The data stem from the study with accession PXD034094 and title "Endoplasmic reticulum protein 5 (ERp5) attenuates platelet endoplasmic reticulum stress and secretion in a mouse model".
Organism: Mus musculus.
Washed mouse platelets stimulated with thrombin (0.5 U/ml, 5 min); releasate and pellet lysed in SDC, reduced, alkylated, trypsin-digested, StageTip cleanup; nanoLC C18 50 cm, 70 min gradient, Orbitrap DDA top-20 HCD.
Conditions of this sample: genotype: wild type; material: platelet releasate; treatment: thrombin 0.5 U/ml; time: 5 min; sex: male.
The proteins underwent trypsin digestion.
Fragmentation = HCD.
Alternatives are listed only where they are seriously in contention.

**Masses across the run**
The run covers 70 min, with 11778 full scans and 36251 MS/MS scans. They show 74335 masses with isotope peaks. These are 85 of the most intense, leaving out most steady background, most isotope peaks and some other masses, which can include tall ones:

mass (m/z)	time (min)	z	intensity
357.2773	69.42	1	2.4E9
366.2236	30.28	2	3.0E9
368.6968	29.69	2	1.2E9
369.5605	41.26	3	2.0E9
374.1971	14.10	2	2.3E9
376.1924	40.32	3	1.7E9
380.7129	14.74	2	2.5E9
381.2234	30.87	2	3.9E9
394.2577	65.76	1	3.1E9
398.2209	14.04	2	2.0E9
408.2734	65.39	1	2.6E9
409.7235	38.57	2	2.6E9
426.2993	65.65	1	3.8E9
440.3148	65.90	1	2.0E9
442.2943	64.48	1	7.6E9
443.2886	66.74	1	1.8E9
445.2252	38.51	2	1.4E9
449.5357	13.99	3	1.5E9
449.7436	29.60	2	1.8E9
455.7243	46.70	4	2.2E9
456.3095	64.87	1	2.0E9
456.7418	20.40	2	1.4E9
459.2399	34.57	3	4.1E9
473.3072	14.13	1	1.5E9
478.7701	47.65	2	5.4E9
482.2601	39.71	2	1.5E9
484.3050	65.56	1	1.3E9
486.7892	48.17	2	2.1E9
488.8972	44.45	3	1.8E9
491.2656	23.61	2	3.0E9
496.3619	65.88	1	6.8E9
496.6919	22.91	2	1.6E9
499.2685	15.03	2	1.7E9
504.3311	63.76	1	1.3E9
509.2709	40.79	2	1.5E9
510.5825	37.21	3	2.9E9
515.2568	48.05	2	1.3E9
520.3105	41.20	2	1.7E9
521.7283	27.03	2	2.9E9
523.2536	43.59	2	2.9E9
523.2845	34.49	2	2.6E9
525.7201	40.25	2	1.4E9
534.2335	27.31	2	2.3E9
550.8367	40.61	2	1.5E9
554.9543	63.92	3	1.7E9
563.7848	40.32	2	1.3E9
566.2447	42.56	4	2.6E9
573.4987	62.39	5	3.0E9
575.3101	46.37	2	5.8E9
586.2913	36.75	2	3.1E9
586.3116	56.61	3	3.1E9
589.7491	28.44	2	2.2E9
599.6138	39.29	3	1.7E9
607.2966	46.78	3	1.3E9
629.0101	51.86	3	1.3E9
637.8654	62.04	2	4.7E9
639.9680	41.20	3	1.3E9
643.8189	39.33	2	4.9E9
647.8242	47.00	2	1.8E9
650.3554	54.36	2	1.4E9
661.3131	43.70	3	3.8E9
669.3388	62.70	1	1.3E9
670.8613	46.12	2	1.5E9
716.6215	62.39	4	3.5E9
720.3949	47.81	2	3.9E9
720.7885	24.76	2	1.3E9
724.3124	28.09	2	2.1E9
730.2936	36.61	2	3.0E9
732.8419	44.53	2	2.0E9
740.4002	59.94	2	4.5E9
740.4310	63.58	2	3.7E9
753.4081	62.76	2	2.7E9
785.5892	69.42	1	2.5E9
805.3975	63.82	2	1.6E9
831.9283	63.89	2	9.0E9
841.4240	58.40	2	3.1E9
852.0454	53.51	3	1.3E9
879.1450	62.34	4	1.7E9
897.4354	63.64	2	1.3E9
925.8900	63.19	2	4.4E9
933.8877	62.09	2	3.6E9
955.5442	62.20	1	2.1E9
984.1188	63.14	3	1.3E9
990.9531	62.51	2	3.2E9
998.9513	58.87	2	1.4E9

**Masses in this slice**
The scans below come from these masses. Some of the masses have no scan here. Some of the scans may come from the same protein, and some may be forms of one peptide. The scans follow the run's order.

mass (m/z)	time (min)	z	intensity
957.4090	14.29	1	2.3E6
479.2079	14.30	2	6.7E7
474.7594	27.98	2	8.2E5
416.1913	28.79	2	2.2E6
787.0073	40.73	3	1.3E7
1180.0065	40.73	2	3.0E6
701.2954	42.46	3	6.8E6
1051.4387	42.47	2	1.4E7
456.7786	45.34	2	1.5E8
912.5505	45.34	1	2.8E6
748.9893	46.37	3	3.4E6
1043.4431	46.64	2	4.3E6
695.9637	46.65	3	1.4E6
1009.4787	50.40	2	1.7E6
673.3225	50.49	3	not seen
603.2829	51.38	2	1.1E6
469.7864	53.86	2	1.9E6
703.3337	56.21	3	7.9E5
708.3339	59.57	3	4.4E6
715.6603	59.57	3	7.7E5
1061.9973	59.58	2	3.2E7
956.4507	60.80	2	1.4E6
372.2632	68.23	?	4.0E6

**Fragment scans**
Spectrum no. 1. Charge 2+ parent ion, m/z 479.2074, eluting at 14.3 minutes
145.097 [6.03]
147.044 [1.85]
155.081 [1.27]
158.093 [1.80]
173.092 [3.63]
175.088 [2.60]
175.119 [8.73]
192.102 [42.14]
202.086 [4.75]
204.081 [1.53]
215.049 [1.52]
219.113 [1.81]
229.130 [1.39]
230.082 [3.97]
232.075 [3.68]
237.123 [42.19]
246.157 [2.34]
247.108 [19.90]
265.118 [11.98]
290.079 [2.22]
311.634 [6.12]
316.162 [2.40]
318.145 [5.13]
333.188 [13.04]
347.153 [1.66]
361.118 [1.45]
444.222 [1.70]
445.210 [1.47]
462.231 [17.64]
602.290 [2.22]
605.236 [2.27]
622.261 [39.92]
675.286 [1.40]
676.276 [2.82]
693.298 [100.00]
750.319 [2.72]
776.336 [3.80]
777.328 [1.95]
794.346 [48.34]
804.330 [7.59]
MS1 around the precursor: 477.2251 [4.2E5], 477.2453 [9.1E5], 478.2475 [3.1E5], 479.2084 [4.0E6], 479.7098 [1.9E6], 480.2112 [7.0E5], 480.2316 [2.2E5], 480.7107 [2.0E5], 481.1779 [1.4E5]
Ion assignments: 145.10 = int. TA-CO; 155.08 = int. TA-H2O; 158.09 = y1-NH3; 173.09 = int. TA; 175.12 = y1; 204.08 = int. AC[Carbamidomethyl]-CO; 229.13 = y2-NH3; 232.08 = int. AC[Carbamidomethyl]; 237.12 = a2; 246.16 = y2; 247.11 = b2-H2O; 265.12 = b2; 290.08 = int. C[Carbamidomethyl]E; 311.63 = y5^2+; 316.16 = y3-NH3; 318.15 = b3-H2O; 333.19 = y3; 347.15 = y6^2+; 361.12 = int. AC[Carbamidomethyl]E; 444.22 = y4-H2O; 462.23 = y4; 605.24 = y5-NH3; 622.26 = y5; 675.29 = y6-H2O; 676.28 = y6-NH3; 693.30 = y6; 776.34 = y7-H2O; 794.35 = y7
Call: YTAC[Carbamidomethyl]ESAR (almost certain, 99%)
From: Prothrombin (F2, P00735, Bos taurus), a common contaminant

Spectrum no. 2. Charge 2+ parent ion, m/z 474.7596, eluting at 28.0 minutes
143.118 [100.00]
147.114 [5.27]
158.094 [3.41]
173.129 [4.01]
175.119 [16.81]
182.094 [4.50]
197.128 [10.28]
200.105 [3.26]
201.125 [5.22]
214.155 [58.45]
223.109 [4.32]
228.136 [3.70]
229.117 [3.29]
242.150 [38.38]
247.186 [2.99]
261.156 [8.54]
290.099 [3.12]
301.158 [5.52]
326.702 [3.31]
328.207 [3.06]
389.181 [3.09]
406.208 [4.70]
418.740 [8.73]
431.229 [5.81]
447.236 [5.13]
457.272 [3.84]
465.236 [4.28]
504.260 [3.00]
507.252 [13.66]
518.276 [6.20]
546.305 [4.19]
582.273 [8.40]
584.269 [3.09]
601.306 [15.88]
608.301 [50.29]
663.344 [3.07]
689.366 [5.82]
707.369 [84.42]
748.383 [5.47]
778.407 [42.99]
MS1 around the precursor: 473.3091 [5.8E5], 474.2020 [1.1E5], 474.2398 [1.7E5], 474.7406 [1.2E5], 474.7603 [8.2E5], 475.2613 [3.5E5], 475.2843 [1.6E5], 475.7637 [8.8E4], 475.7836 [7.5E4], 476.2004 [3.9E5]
Ion assignments: 143.12 = a1; 158.09 = y1-NH3; 173.13 = int. VT-CO; 175.12 = y1; 201.13 = int. VT; 214.16 = a2; 242.15 = b2; 389.18 = y4-NH3; 406.21 = y4; 507.25 = y5; 608.30 = y6; 707.37 = y7; 778.41 = y8
Call: [Carbamidomethyl]-LAVTTSGSR (highly likely, 85%) or other (less likely, 15%)
From: Prothrombin (F2, P00735, Bos taurus), a common contaminant

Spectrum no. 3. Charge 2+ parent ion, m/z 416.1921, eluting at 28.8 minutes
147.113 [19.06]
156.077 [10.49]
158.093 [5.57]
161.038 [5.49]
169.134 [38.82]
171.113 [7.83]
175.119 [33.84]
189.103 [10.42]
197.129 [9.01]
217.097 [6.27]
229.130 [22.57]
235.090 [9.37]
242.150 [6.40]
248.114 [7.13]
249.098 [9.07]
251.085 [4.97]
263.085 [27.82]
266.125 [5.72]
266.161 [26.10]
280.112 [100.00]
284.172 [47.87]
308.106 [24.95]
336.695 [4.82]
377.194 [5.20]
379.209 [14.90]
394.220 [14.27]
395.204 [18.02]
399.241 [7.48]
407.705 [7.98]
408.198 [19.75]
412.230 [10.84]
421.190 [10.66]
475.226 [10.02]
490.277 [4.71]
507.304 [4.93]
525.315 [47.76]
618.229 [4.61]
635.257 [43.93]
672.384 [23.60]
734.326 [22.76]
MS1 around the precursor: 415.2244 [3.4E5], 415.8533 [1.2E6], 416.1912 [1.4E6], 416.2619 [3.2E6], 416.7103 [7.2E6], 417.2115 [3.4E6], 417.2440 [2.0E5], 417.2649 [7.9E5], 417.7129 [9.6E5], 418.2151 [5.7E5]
Ion assignments: 158.09 = y1-NH3; 169.13 = a2; 175.12 = y1; 197.13 = b2; 475.23 = y4; 618.23 = y5-NH3; 635.26 = y5; 734.33 = y6
Call: PVC[Carbamidomethyl]GQDR (highly likely, 95%)
From: Prothrombin (F2, P00735, Bos taurus), a common contaminant

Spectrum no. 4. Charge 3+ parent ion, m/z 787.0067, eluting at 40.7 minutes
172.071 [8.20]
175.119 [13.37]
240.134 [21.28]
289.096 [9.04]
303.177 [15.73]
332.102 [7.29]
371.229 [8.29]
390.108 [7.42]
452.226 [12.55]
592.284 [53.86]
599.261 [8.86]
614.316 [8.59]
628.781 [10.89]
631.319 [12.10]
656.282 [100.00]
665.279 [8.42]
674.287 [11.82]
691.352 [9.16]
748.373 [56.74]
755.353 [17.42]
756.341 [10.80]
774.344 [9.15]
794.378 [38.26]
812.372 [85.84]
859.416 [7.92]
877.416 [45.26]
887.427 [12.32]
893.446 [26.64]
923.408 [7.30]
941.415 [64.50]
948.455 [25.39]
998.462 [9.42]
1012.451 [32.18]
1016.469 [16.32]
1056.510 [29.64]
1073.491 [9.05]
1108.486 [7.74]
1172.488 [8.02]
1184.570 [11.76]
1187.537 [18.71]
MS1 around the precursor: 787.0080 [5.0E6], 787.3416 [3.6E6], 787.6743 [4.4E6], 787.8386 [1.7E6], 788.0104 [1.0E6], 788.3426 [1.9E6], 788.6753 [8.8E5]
Ion assignments: 172.07 = int. GN; 175.12 = y1; 240.13 = b2-H2O; 332.10 = int. GNC[Carbamidomethyl]; 371.23 = b3; 452.23 = y3; 592.28 = y5-CH4SO; 599.26 = y4; 614.32 = b5; 656.28 = y5; 665.28 = b11-H2O^2+; 674.29 = b11^2+; 691.35 = y6-CH4SO; 748.37 = y7-CH4SO; 755.35 = y6; 756.34 = b6-H2O; 774.34 = b6; 812.37 = y7; 877.42 = y8-CH4SO; 887.43 = b7; 923.41 = y8-H2O; 941.42 = y8; 948.46 = y9-CH4SO; 998.46 = b8-H2O; 1012.45 = y9; 1016.47 = b8; 1073.49 = b9; 1108.49 = y10-CH4SO; 1172.49 = y10; 1187.54 = b10
Call: EKLNEC[Carbamidomethyl]LEGNC[Carbamidomethyl]AEGVGM[Oxidation]NYR (almost certain, 99%)
From: Prothrombin (F2, P00735, Bos taurus), a common contaminant

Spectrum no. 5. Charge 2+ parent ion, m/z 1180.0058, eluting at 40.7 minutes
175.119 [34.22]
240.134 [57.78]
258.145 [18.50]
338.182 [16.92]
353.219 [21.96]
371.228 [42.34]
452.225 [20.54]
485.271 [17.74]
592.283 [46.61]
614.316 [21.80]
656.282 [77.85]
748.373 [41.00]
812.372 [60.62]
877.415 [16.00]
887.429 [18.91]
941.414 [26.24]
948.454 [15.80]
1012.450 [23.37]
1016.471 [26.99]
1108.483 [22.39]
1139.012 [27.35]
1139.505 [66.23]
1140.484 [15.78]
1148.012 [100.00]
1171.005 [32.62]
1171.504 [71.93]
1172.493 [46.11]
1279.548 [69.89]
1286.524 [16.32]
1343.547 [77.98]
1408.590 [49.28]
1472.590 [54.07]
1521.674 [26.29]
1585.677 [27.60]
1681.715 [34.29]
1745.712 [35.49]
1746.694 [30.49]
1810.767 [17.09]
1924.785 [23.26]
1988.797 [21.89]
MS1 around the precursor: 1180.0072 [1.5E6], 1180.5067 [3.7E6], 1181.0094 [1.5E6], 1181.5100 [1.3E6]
Same neutral mass as scan 4, at another charge and at about the same time. Recurring here: scan 4's b8, y1, y3, y5, y7, y8, y9 and y10.
Ion assignments: 175.12 = y1; 240.13 = b2-H2O; 258.15 = b2; 338.18 = y2; 353.22 = b3-H2O; 371.23 = b3; 452.23 = y3; 485.27 = b4; 592.28 = y5-CH4SO; 614.32 = b5; 656.28 = y5; 748.37 = y7-CH4SO; 812.37 = y7; 877.42 = y8-CH4SO; 887.43 = b7; 941.41 = y8; 948.45 = y9-CH4SO; 1012.45 = y9; 1016.47 = b8; 1108.48 = y10-CH4SO; 1148.01 = parent-CH4SO^2+; 1171.01 = parent-H2O^2+; 1171.50 = parent-NH3^2+; 1172.49 = y10; 1279.55 = y12-CH4SO; 1286.52 = y11; 1343.55 = y12; 1408.59 = y13-CH4SO; 1472.59 = y13; 1521.67 = y14-CH4SO; 1585.68 = y14; 1681.72 = y15-CH4SO; 1745.71 = y15; 1924.79 = y17-CH4SO; 1988.80 = y17
Call: EKLNEC[Carbamidomethyl]LEGNC[Carbamidomethyl]AEGVGM[Oxidation]NYR (almost certain, 99%)
From: Prothrombin (F2, P00735, Bos taurus), a common contaminant

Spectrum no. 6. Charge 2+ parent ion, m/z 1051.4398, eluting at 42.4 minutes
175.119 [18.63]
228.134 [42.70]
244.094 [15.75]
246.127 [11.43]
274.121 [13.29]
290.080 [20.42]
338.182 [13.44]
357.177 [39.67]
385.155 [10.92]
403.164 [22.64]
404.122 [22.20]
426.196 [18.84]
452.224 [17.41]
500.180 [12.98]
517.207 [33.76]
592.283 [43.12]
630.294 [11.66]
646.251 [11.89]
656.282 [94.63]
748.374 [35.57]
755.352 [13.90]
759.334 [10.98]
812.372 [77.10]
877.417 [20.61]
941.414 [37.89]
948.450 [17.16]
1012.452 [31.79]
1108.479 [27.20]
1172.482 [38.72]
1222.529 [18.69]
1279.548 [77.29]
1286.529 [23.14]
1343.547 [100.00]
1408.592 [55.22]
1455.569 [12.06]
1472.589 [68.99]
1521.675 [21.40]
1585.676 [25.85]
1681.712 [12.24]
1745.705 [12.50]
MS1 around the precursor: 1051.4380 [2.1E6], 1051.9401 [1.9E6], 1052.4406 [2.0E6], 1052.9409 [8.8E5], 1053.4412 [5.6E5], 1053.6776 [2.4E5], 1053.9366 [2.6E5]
Relative to scan 5, the neutral mass is about 257.13 Da lighter. Shared peaks include scan 5's y8, y9, y10, y11, y12, y13, y14 and y15. Shifted by that mass: scan 5's b4 to 228.13 (b2 here), b5 to 357.18 (b3 here), b7 to 630.29 (b5 here), b8 to 759.33 (b6 here).
Ion assignments: 175.12 = y1; 228.13 = b2; 244.09 = int. NE; 246.13 = int. C[Carbamidomethyl]L-CO; 274.12 = int. C[Carbamidomethyl]L; 290.08 = int. EC[Carbamidomethyl]; 338.18 = y2; 357.18 = b3; 385.16 = int. EC[Carbamidomethyl]L-H2O; 403.16 = int. EC[Carbamidomethyl]L; 404.12 = int. NEC[Carbamidomethyl]; 452.22 = y3; 500.18 = b4-NH3; 517.21 = b4; 592.28 = y5-CH4SO; 630.29 = b5; 656.28 = y5; 748.37 = y7-CH4SO; 755.35 = y6; 759.33 = b6; 812.37 = y7; 877.42 = y8-CH4SO; 941.41 = y8; 948.45 = y9-CH4SO; 1012.45 = y9; 1108.48 = y10-CH4SO; 1172.48 = y10; 1222.53 = y11-CH4SO; 1279.55 = y12-CH4SO; 1286.53 = y11; 1343.55 = y12; 1408.59 = y13-CH4SO; 1455.57 = y13-NH3; 1472.59 = y13; 1521.68 = y14-CH4SO; 1585.68 = y14; 1681.71 = y15-CH4SO; 1745.71 = y15
Call: LNEC[Carbamidomethyl]LEGNC[Carbamidomethyl]AEGVGM[Oxidation]NYR (almost certain, 99%)
From: Prothrombin (F2, P00735, Bos taurus), a common contaminant

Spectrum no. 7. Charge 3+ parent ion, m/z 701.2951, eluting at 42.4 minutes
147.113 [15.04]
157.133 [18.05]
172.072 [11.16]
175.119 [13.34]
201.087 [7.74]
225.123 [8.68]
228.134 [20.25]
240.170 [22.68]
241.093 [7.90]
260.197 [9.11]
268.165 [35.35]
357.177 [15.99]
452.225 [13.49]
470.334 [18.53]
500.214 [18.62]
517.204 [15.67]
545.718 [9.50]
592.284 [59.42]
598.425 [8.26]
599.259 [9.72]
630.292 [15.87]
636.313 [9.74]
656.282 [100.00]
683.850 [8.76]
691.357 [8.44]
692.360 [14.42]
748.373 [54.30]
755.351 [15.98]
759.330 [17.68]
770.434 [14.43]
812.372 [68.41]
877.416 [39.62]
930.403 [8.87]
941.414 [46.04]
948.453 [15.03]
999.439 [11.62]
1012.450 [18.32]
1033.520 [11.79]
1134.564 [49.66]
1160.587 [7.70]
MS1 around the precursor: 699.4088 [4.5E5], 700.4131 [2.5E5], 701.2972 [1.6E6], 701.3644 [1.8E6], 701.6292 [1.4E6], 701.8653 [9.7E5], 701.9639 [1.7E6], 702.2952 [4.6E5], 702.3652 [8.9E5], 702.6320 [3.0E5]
The same neutral mass as scan 6, in a different charge state and at about the same time. Recurring here: that scan's b6, y1, y3, y5, y6, y7, y8 and y9.
Ion assignments: 172.07 = int. GN; 175.12 = y1; 201.09 = int. AE; 228.13 = b2; 357.18 = b3; 452.23 = y3; 517.20 = b4; 592.28 = y5-CH4SO; 599.26 = y4; 630.29 = b5; 656.28 = y5; 691.36 = y6-CH4SO; 748.37 = y7-CH4SO; 755.35 = y6; 759.33 = b6; 812.37 = y7; 877.42 = y8-CH4SO; 930.40 = b8; 941.41 = y8; 948.45 = y9-CH4SO; 1012.45 = y9
Call: LNEC[Carbamidomethyl]LEGNC[Carbamidomethyl]AEGVGM[Oxidation]NYR (almost certain, 99%)
From: Prothrombin (F2, P00735, Bos taurus), a common contaminant

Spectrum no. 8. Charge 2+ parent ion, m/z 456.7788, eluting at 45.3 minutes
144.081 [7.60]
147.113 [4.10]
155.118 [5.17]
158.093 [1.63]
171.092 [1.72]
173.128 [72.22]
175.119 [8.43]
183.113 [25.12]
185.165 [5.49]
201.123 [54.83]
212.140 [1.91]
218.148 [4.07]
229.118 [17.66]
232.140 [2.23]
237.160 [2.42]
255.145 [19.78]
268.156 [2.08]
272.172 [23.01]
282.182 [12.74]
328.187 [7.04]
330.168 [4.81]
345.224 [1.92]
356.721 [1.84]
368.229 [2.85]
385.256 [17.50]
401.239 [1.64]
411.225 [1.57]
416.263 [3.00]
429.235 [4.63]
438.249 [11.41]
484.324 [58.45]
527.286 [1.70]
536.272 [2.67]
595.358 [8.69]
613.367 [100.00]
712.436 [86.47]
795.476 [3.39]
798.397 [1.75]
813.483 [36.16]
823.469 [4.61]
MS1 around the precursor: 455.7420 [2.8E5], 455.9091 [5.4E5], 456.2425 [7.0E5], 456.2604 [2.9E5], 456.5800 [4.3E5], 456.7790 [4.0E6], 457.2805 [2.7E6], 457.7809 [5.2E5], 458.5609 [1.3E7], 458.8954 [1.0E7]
Ion assignments: 158.09 = y1-NH3; 173.13 = a2; 175.12 = y1; 183.11 = b2-H2O; 201.12 = b2; 229.12 = int. VE; 255.15 = y2-NH3; 272.17 = y2; 282.18 = b3-H2O; 328.19 = int. VEV; 330.17 = int. TVE; 356.72 = y6^2+; 368.23 = y3-NH3; 385.26 = y3; 401.24 = a4; 411.23 = b4-H2O; 429.24 = b4; 484.32 = y4; 595.36 = y5-H2O; 613.37 = y5; 712.44 = y6; 795.48 = y7-H2O; 813.48 = y7
Call: VTVEVIPR (almost certain, 99%)
From: Prothrombin (F2, P00735, Bos taurus), a common contaminant

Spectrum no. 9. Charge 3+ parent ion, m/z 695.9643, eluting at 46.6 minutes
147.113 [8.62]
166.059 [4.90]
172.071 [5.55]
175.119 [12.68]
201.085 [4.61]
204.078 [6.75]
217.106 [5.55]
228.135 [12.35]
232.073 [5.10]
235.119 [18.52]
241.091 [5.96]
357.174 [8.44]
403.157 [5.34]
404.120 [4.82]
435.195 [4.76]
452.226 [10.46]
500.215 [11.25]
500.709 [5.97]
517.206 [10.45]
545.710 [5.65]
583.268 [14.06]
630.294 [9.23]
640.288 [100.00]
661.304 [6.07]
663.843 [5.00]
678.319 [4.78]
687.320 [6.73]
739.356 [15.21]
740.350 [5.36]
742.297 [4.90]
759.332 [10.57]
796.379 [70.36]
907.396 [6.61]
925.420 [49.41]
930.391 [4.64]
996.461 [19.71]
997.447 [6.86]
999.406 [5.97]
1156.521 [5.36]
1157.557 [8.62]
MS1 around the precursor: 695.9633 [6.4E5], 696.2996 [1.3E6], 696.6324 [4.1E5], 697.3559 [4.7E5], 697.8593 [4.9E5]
Compared with scan 7, the neutral mass is about 15.99 Da lighter. Recurring here: that scan's b2, b3, b4, b5, b6, b8, y1 and y3. Moved by the same mass: scan 7's y4 to 583.27, y5 to 640.29, y6 to 739.36, y7 to 796.38, y8 to 925.42.
Ion assignments: 172.07 = int. GN; 175.12 = y1; 201.09 = int. AE; 228.14 = b2; 357.17 = b3; 435.20 = y3-NH3; 452.23 = y3; 517.21 = b4; 583.27 = y4; 630.29 = b5; 640.29 = y5; 739.36 = y6; 759.33 = b6; 796.38 = y7; 925.42 = y8; 930.39 = b8; 996.46 = y9
Call: LNEC[Carbamidomethyl]LEGNC[Carbamidomethyl]AEGVGMNYR (almost certain, 99%)
From: Prothrombin (F2, P00735, Bos taurus), a common contaminant

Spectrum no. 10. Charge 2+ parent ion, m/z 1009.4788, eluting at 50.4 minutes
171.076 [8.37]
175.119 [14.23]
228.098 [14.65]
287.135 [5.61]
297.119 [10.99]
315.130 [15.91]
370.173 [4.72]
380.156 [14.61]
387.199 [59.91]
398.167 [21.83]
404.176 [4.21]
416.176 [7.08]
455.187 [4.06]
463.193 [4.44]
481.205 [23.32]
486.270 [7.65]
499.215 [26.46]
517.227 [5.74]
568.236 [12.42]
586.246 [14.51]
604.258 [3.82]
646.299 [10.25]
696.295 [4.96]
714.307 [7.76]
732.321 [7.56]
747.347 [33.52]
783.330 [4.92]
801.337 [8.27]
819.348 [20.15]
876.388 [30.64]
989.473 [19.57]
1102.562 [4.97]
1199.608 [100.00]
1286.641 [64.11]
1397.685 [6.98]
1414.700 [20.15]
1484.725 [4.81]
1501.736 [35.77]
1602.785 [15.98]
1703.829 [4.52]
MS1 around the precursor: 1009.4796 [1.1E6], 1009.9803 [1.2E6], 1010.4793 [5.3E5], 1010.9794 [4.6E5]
Ion assignments: 171.08 = b2; 175.12 = y1; 228.10 = b3; 287.14 = a4; 297.12 = b4-H2O; 315.13 = b4; 370.17 = y3-NH3; 387.20 = y3; 398.17 = b5-H2O; 404.18 = int. TSQS; 416.18 = b5; 486.27 = y4; 499.22 = b6-H2O; 517.23 = b6; 586.25 = b7-H2O; 604.26 = b7; 646.30 = y5; 714.31 = b8-H2O; 732.32 = b8; 747.35 = y6; 801.34 = b9-H2O; 819.35 = b9; 876.39 = y7; 989.47 = y8; 1102.56 = y9; 1199.61 = y10; 1286.64 = y11; 1397.69 = y12-NH3; 1414.70 = y12; 1501.74 = y13; 1602.79 = y14; 1703.83 = y15
Call: [Delta:H(2)C(2)]-SGGSTTSQSPLLETC[Carbamidomethyl]VPDR (highly likely, 85%) or other (less likely, 15%)
From: Prothrombin (F2, P00735, Bos taurus), a common contaminant

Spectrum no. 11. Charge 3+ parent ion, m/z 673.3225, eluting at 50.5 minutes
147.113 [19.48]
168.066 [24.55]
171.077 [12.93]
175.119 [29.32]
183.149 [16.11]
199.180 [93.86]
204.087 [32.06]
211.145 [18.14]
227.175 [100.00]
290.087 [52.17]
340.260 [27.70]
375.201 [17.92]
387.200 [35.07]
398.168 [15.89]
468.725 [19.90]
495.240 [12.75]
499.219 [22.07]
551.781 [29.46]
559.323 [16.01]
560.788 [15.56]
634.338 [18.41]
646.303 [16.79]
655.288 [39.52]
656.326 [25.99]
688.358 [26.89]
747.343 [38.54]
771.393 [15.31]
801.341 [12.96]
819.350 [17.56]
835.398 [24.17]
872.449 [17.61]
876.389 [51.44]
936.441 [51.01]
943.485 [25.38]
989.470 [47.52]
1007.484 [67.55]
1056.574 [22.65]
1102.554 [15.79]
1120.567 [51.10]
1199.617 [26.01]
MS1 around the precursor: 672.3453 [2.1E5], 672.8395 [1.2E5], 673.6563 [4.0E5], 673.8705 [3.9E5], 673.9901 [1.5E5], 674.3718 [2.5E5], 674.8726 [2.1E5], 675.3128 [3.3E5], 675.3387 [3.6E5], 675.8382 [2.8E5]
The same neutral mass as scan 10, in a different charge state and at about the same time. Shared peaks include scan 10's y1, y3, y5, y6, y7, y8, y9 and y10.
Ion assignments: 171.08 = b2; 175.12 = y1; 387.20 = y3; 398.17 = b5-H2O; 495.24 = y8^2+; 499.22 = b6-H2O; 551.78 = y9^2+; 646.30 = y5; 747.34 = y6; 801.34 = b9-H2O; 819.35 = b9; 876.39 = y7; 989.47 = y8; 1102.55 = y9; 1199.62 = y10
Call: [Delta:H(2)C(2)]-SGGSTTSQSPLLETC[Carbamidomethyl]VPDR (more likely than not, 65%) or other (less likely, 35%)
From: Prothrombin (F2, P00735, Bos taurus), a common contaminant, if the peptide is right

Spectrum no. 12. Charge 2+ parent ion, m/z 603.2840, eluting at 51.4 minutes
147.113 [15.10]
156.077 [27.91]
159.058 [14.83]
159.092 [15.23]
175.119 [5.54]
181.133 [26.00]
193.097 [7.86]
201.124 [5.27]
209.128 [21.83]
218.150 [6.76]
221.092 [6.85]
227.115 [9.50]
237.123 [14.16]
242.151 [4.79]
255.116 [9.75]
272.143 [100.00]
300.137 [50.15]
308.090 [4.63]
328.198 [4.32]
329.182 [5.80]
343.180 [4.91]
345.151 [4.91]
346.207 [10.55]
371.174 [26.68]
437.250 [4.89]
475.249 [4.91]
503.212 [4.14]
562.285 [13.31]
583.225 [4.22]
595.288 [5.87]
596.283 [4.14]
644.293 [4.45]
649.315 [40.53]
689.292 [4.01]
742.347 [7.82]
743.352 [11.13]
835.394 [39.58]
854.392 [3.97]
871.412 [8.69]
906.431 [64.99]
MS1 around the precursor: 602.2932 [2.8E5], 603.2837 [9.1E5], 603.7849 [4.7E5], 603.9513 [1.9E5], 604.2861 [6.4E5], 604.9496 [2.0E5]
Ion assignments: 147.11 = y1; 159.06 = a1; 159.09 = imm. W; 201.12 = y2-NH3; 218.15 = y2; 272.14 = a2; 300.14 = b2; 328.20 = y3-H2O; 329.18 = y3-NH3; 343.18 = a3; 346.21 = y3; 371.17 = b3; 475.25 = y4; 562.29 = y5; 644.29 = b5; 649.32 = y6; 835.39 = y7; 906.43 = y8
Call: [Delta:H(2)C(2)]-C[Carbamidomethyl]LAWSSEQAK (highly likely, 90%)
From: Prothrombin (F2, P00735, Bos taurus), a common contaminant

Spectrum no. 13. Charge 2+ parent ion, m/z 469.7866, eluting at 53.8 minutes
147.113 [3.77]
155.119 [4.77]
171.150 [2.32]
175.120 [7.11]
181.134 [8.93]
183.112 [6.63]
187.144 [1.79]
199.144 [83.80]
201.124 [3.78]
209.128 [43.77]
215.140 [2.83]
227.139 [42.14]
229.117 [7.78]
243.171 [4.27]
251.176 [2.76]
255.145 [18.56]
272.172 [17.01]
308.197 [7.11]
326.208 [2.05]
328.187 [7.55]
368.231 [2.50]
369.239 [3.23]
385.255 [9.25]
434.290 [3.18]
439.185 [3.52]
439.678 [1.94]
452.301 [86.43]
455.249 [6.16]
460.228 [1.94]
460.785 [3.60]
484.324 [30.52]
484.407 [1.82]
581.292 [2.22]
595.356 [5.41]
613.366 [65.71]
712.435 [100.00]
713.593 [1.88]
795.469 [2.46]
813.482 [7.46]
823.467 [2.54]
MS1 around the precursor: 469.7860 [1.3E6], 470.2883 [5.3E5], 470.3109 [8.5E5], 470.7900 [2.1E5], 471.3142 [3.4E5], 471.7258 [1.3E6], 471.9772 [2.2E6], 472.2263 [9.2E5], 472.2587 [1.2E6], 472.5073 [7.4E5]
Against scan 8, this peptide measures about 26.02 Da heavier. Shared peaks include scan 8's y1, y2, y3, y4, y5, y6 and y7. Shifted by that mass: that scan's b2 to 227.14, b4 to 455.25.
Ion assignments: 175.12 = y1; 183.11 = int. TV-H2O; 199.14 = a2; 201.12 = int. TV; 209.13 = b2-H2O; 227.14 = b2; 229.12 = int. VE; 255.15 = y2-NH3; 272.17 = y2; 308.20 = b3-H2O; 326.21 = b3; 328.19 = int. VEV; 368.23 = y3-NH3; 385.26 = y3; 455.25 = b4; 460.79 = parent-H2O^2+; 484.32 = y4; 595.36 = y5-H2O; 613.37 = y5; 712.44 = y6; 795.47 = y7-H2O; 813.48 = y7
Call: [Delta:H(2)C(2)]-VTVEVIPR (highly likely, 90%)
From: Prothrombin (F2, P00735, Bos taurus), a common contaminant

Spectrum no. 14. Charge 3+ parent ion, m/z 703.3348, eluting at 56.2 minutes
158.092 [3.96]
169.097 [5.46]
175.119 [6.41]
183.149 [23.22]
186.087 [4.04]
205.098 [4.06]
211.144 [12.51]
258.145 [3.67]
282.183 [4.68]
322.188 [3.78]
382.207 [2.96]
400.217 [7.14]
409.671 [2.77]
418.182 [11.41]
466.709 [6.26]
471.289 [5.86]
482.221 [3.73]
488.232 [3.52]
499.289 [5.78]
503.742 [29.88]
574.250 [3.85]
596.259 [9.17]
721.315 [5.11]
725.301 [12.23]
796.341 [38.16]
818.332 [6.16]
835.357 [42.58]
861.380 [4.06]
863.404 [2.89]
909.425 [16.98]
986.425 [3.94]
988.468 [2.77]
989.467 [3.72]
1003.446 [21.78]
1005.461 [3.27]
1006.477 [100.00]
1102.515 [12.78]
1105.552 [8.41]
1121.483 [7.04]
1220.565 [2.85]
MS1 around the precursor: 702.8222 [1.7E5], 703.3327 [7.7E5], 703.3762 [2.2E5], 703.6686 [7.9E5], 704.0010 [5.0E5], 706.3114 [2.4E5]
Ion assignments: 158.09 = y1-NH3; 169.10 = int. PA; 175.12 = y1; 183.15 = int. PL-CO; 211.14 = int. PL; 282.18 = int. PLA; 382.21 = int. NPAV; 409.67 = b7-NH3^2+; 418.18 = b7^2+; 466.71 = b8^2+; 482.22 = y3; 503.74 = y8^2+; 574.25 = b5; 596.26 = y4; 721.32 = b6; 725.30 = y5; 796.34 = y6; 818.33 = b7-NH3; 835.36 = b7; 909.43 = y7; 986.43 = b9-NH3; 988.47 = y8-H2O; 1003.45 = b9; 1006.48 = y8; 1102.52 = b10; 1105.55 = y9
Call: SKDQDFNPAVPLAENFC[Carbamidomethyl]R (almost certain, 99%)
From: Prothrombin (F2, P00735, Bos taurus), a common contaminant

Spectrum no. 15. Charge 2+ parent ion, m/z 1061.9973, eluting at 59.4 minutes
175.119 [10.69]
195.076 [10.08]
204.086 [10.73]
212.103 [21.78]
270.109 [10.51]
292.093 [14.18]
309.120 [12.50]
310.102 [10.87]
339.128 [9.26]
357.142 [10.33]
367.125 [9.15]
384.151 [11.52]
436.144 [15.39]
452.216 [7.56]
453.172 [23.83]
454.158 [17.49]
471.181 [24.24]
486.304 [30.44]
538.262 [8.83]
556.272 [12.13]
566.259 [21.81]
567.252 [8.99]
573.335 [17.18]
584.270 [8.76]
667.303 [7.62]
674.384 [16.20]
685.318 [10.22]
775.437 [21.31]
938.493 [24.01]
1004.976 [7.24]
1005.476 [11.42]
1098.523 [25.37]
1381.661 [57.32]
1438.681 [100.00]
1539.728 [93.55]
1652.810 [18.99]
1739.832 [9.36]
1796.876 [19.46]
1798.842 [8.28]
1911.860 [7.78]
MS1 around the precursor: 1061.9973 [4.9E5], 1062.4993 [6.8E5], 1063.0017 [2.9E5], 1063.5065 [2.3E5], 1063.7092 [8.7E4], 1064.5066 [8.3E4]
Ion assignments: 175.12 = y1; 195.08 = b2-NH3; 212.10 = b2; 270.11 = int. PDG; 309.12 = b3-H2O; 310.10 = b3-NH3; 357.14 = int. PDGS; 367.13 = b4-NH3; 384.15 = b4; 453.17 = b5-H2O; 454.16 = b5-NH3; 471.18 = b5; 486.30 = y4; 556.27 = a6; 566.26 = b6-H2O; 573.34 = y5; 584.27 = b6; 667.30 = b7-H2O; 674.38 = y6; 685.32 = b7; 775.44 = y7; 938.49 = y8; 1004.98 = y18^2+; 1005.48 = y18^2+ M+1; 1098.52 = y9; 1381.66 = y11; 1438.68 = y12; 1539.73 = y13; 1652.81 = y14; 1739.83 = y15; 1796.88 = y16
Call: NPDGSITGPWC[Carbamidomethyl]YTTSPTLR (almost certain, 99%)
From: Prothrombin (F2, P00735, Bos taurus), a common contaminant

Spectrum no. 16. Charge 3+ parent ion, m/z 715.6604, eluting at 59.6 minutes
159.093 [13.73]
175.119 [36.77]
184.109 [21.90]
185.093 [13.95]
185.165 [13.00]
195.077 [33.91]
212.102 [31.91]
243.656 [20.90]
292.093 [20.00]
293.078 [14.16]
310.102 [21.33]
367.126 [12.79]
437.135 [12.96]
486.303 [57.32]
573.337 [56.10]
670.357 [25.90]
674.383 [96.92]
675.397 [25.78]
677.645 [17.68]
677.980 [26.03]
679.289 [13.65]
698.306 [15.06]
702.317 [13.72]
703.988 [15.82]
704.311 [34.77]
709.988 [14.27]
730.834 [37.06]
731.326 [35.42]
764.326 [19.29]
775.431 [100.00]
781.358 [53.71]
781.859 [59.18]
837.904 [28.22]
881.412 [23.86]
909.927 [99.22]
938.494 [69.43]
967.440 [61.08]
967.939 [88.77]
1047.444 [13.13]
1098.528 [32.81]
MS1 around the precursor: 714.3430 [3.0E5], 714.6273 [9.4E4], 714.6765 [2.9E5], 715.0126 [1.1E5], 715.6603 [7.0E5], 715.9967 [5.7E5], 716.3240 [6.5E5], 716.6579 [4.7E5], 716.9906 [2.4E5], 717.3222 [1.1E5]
Ion assignments: -
Call: unknown

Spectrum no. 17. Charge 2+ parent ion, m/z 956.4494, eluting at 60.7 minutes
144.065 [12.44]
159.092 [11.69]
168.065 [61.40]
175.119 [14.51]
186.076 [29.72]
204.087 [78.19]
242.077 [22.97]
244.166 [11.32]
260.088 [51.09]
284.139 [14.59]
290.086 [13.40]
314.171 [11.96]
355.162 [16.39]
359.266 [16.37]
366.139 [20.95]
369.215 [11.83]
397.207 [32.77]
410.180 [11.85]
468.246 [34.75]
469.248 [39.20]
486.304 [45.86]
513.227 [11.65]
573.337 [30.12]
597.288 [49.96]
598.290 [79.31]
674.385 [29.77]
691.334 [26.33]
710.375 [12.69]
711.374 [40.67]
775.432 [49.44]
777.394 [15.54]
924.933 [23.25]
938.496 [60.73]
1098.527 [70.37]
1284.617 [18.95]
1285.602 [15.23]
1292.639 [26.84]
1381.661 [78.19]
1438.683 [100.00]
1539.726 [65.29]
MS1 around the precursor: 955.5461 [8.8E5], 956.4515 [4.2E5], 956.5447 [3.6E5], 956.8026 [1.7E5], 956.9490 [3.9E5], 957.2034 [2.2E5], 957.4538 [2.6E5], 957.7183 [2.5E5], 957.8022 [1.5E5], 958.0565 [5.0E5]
Relative to scan 15, the neutral mass is about 211.10 Da lighter. Recurring here: that scan's y5, y6, y7, y8, y9, y11, y12 and y13. Shifted by that mass: scan 15's b5 to 260.09 (b3 here).
Ion assignments: 159.09 = imm. W; 175.12 = y1; 242.08 = b3-H2O; 260.09 = b3; 284.14 = int. PW; 355.16 = b4-H2O; 369.22 = int. ITGP; 486.30 = y4; 513.23 = b6-H2O; 573.34 = y5; 674.39 = y6; 691.33 = y11^2+; 775.43 = y7; 938.50 = y8; 1098.53 = y9; 1284.62 = y10; 1381.66 = y11; 1438.68 = y12; 1539.73 = y13
Call: DGSITGPWC[Carbamidomethyl]YTTSPTLR (almost certain, 99%)
From: Prothrombin (F2, P00735, Bos taurus), a common contaminant

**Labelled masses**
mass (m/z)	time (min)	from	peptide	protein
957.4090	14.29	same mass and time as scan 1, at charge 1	YTAC[Carbamidomethyl]ESAR	F2 of Bos taurus, a contaminant
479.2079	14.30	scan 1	YTAC[Carbamidomethyl]ESAR	F2 of Bos taurus, a contaminant
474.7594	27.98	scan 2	[Carbamidomethyl]-LAVTTSGSR	F2 of Bos taurus, a contaminant
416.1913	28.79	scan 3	PVC[Carbamidomethyl]GQDR	F2 of Bos taurus, a contaminant
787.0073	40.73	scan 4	EKLNEC[Carbamidomethyl]LEGNC[Carbamidomethyl]AEGVGM[Oxidation]NYR	F2 of Bos taurus, a contaminant
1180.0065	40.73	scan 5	EKLNEC[Carbamidomethyl]LEGNC[Carbamidomethyl]AEGVGM[Oxidation]NYR	F2 of Bos taurus, a contaminant
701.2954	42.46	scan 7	LNEC[Carbamidomethyl]LEGNC[Carbamidomethyl]AEGVGM[Oxidation]NYR	F2 of Bos taurus, a contaminant
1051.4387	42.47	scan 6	LNEC[Carbamidomethyl]LEGNC[Carbamidomethyl]AEGVGM[Oxidation]NYR	F2 of Bos taurus, a contaminant
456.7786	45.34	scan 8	VTVEVIPR	F2 of Bos taurus, a contaminant
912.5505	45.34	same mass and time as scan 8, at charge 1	VTVEVIPR	F2 of Bos taurus, a contaminant
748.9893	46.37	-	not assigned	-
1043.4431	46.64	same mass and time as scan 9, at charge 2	LNEC[Carbamidomethyl]LEGNC[Carbamidomethyl]AEGVGMNYR	F2 of Bos taurus, a contaminant
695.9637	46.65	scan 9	LNEC[Carbamidomethyl]LEGNC[Carbamidomethyl]AEGVGMNYR	F2 of Bos taurus, a contaminant
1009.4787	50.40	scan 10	[Delta:H(2)C(2)]-SGGSTTSQSPLLETC[Carbamidomethyl]VPDR	F2 of Bos taurus, a contaminant
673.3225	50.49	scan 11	[Delta:H(2)C(2)]-SGGSTTSQSPLLETC[Carbamidomethyl]VPDR (uncertain)	F2 of Bos taurus, a contaminant, if the peptide is right
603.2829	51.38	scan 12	[Delta:H(2)C(2)]-C[Carbamidomethyl]LAWSSEQAK	F2 of Bos taurus, a contaminant
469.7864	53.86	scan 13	[Delta:H(2)C(2)]-VTVEVIPR	F2 of Bos taurus, a contaminant
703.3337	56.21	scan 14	SKDQDFNPAVPLAENFC[Carbamidomethyl]R	F2 of Bos taurus, a contaminant
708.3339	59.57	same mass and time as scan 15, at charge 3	NPDGSITGPWC[Carbamidomethyl]YTTSPTLR	F2 of Bos taurus, a contaminant
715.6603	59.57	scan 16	not assigned	-
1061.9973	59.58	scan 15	NPDGSITGPWC[Carbamidomethyl]YTTSPTLR	F2 of Bos taurus, a contaminant
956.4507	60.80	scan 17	DGSITGPWC[Carbamidomethyl]YTTSPTLR	F2 of Bos taurus, a contaminant
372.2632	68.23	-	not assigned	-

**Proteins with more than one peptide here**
- Scans 1, 2, 3, 4, 5, 6, 7, 8, 9, 10, 12, 13, 14, 15 and 17: 11 peptides of Prothrombin (F2, P00735, Bos taurus), a common contaminant. These scans cover residues 88-95, 99-118, 160-178, 185-218, 226-244 and 247-264 of its 625 residues. Scan 11 may belong here too.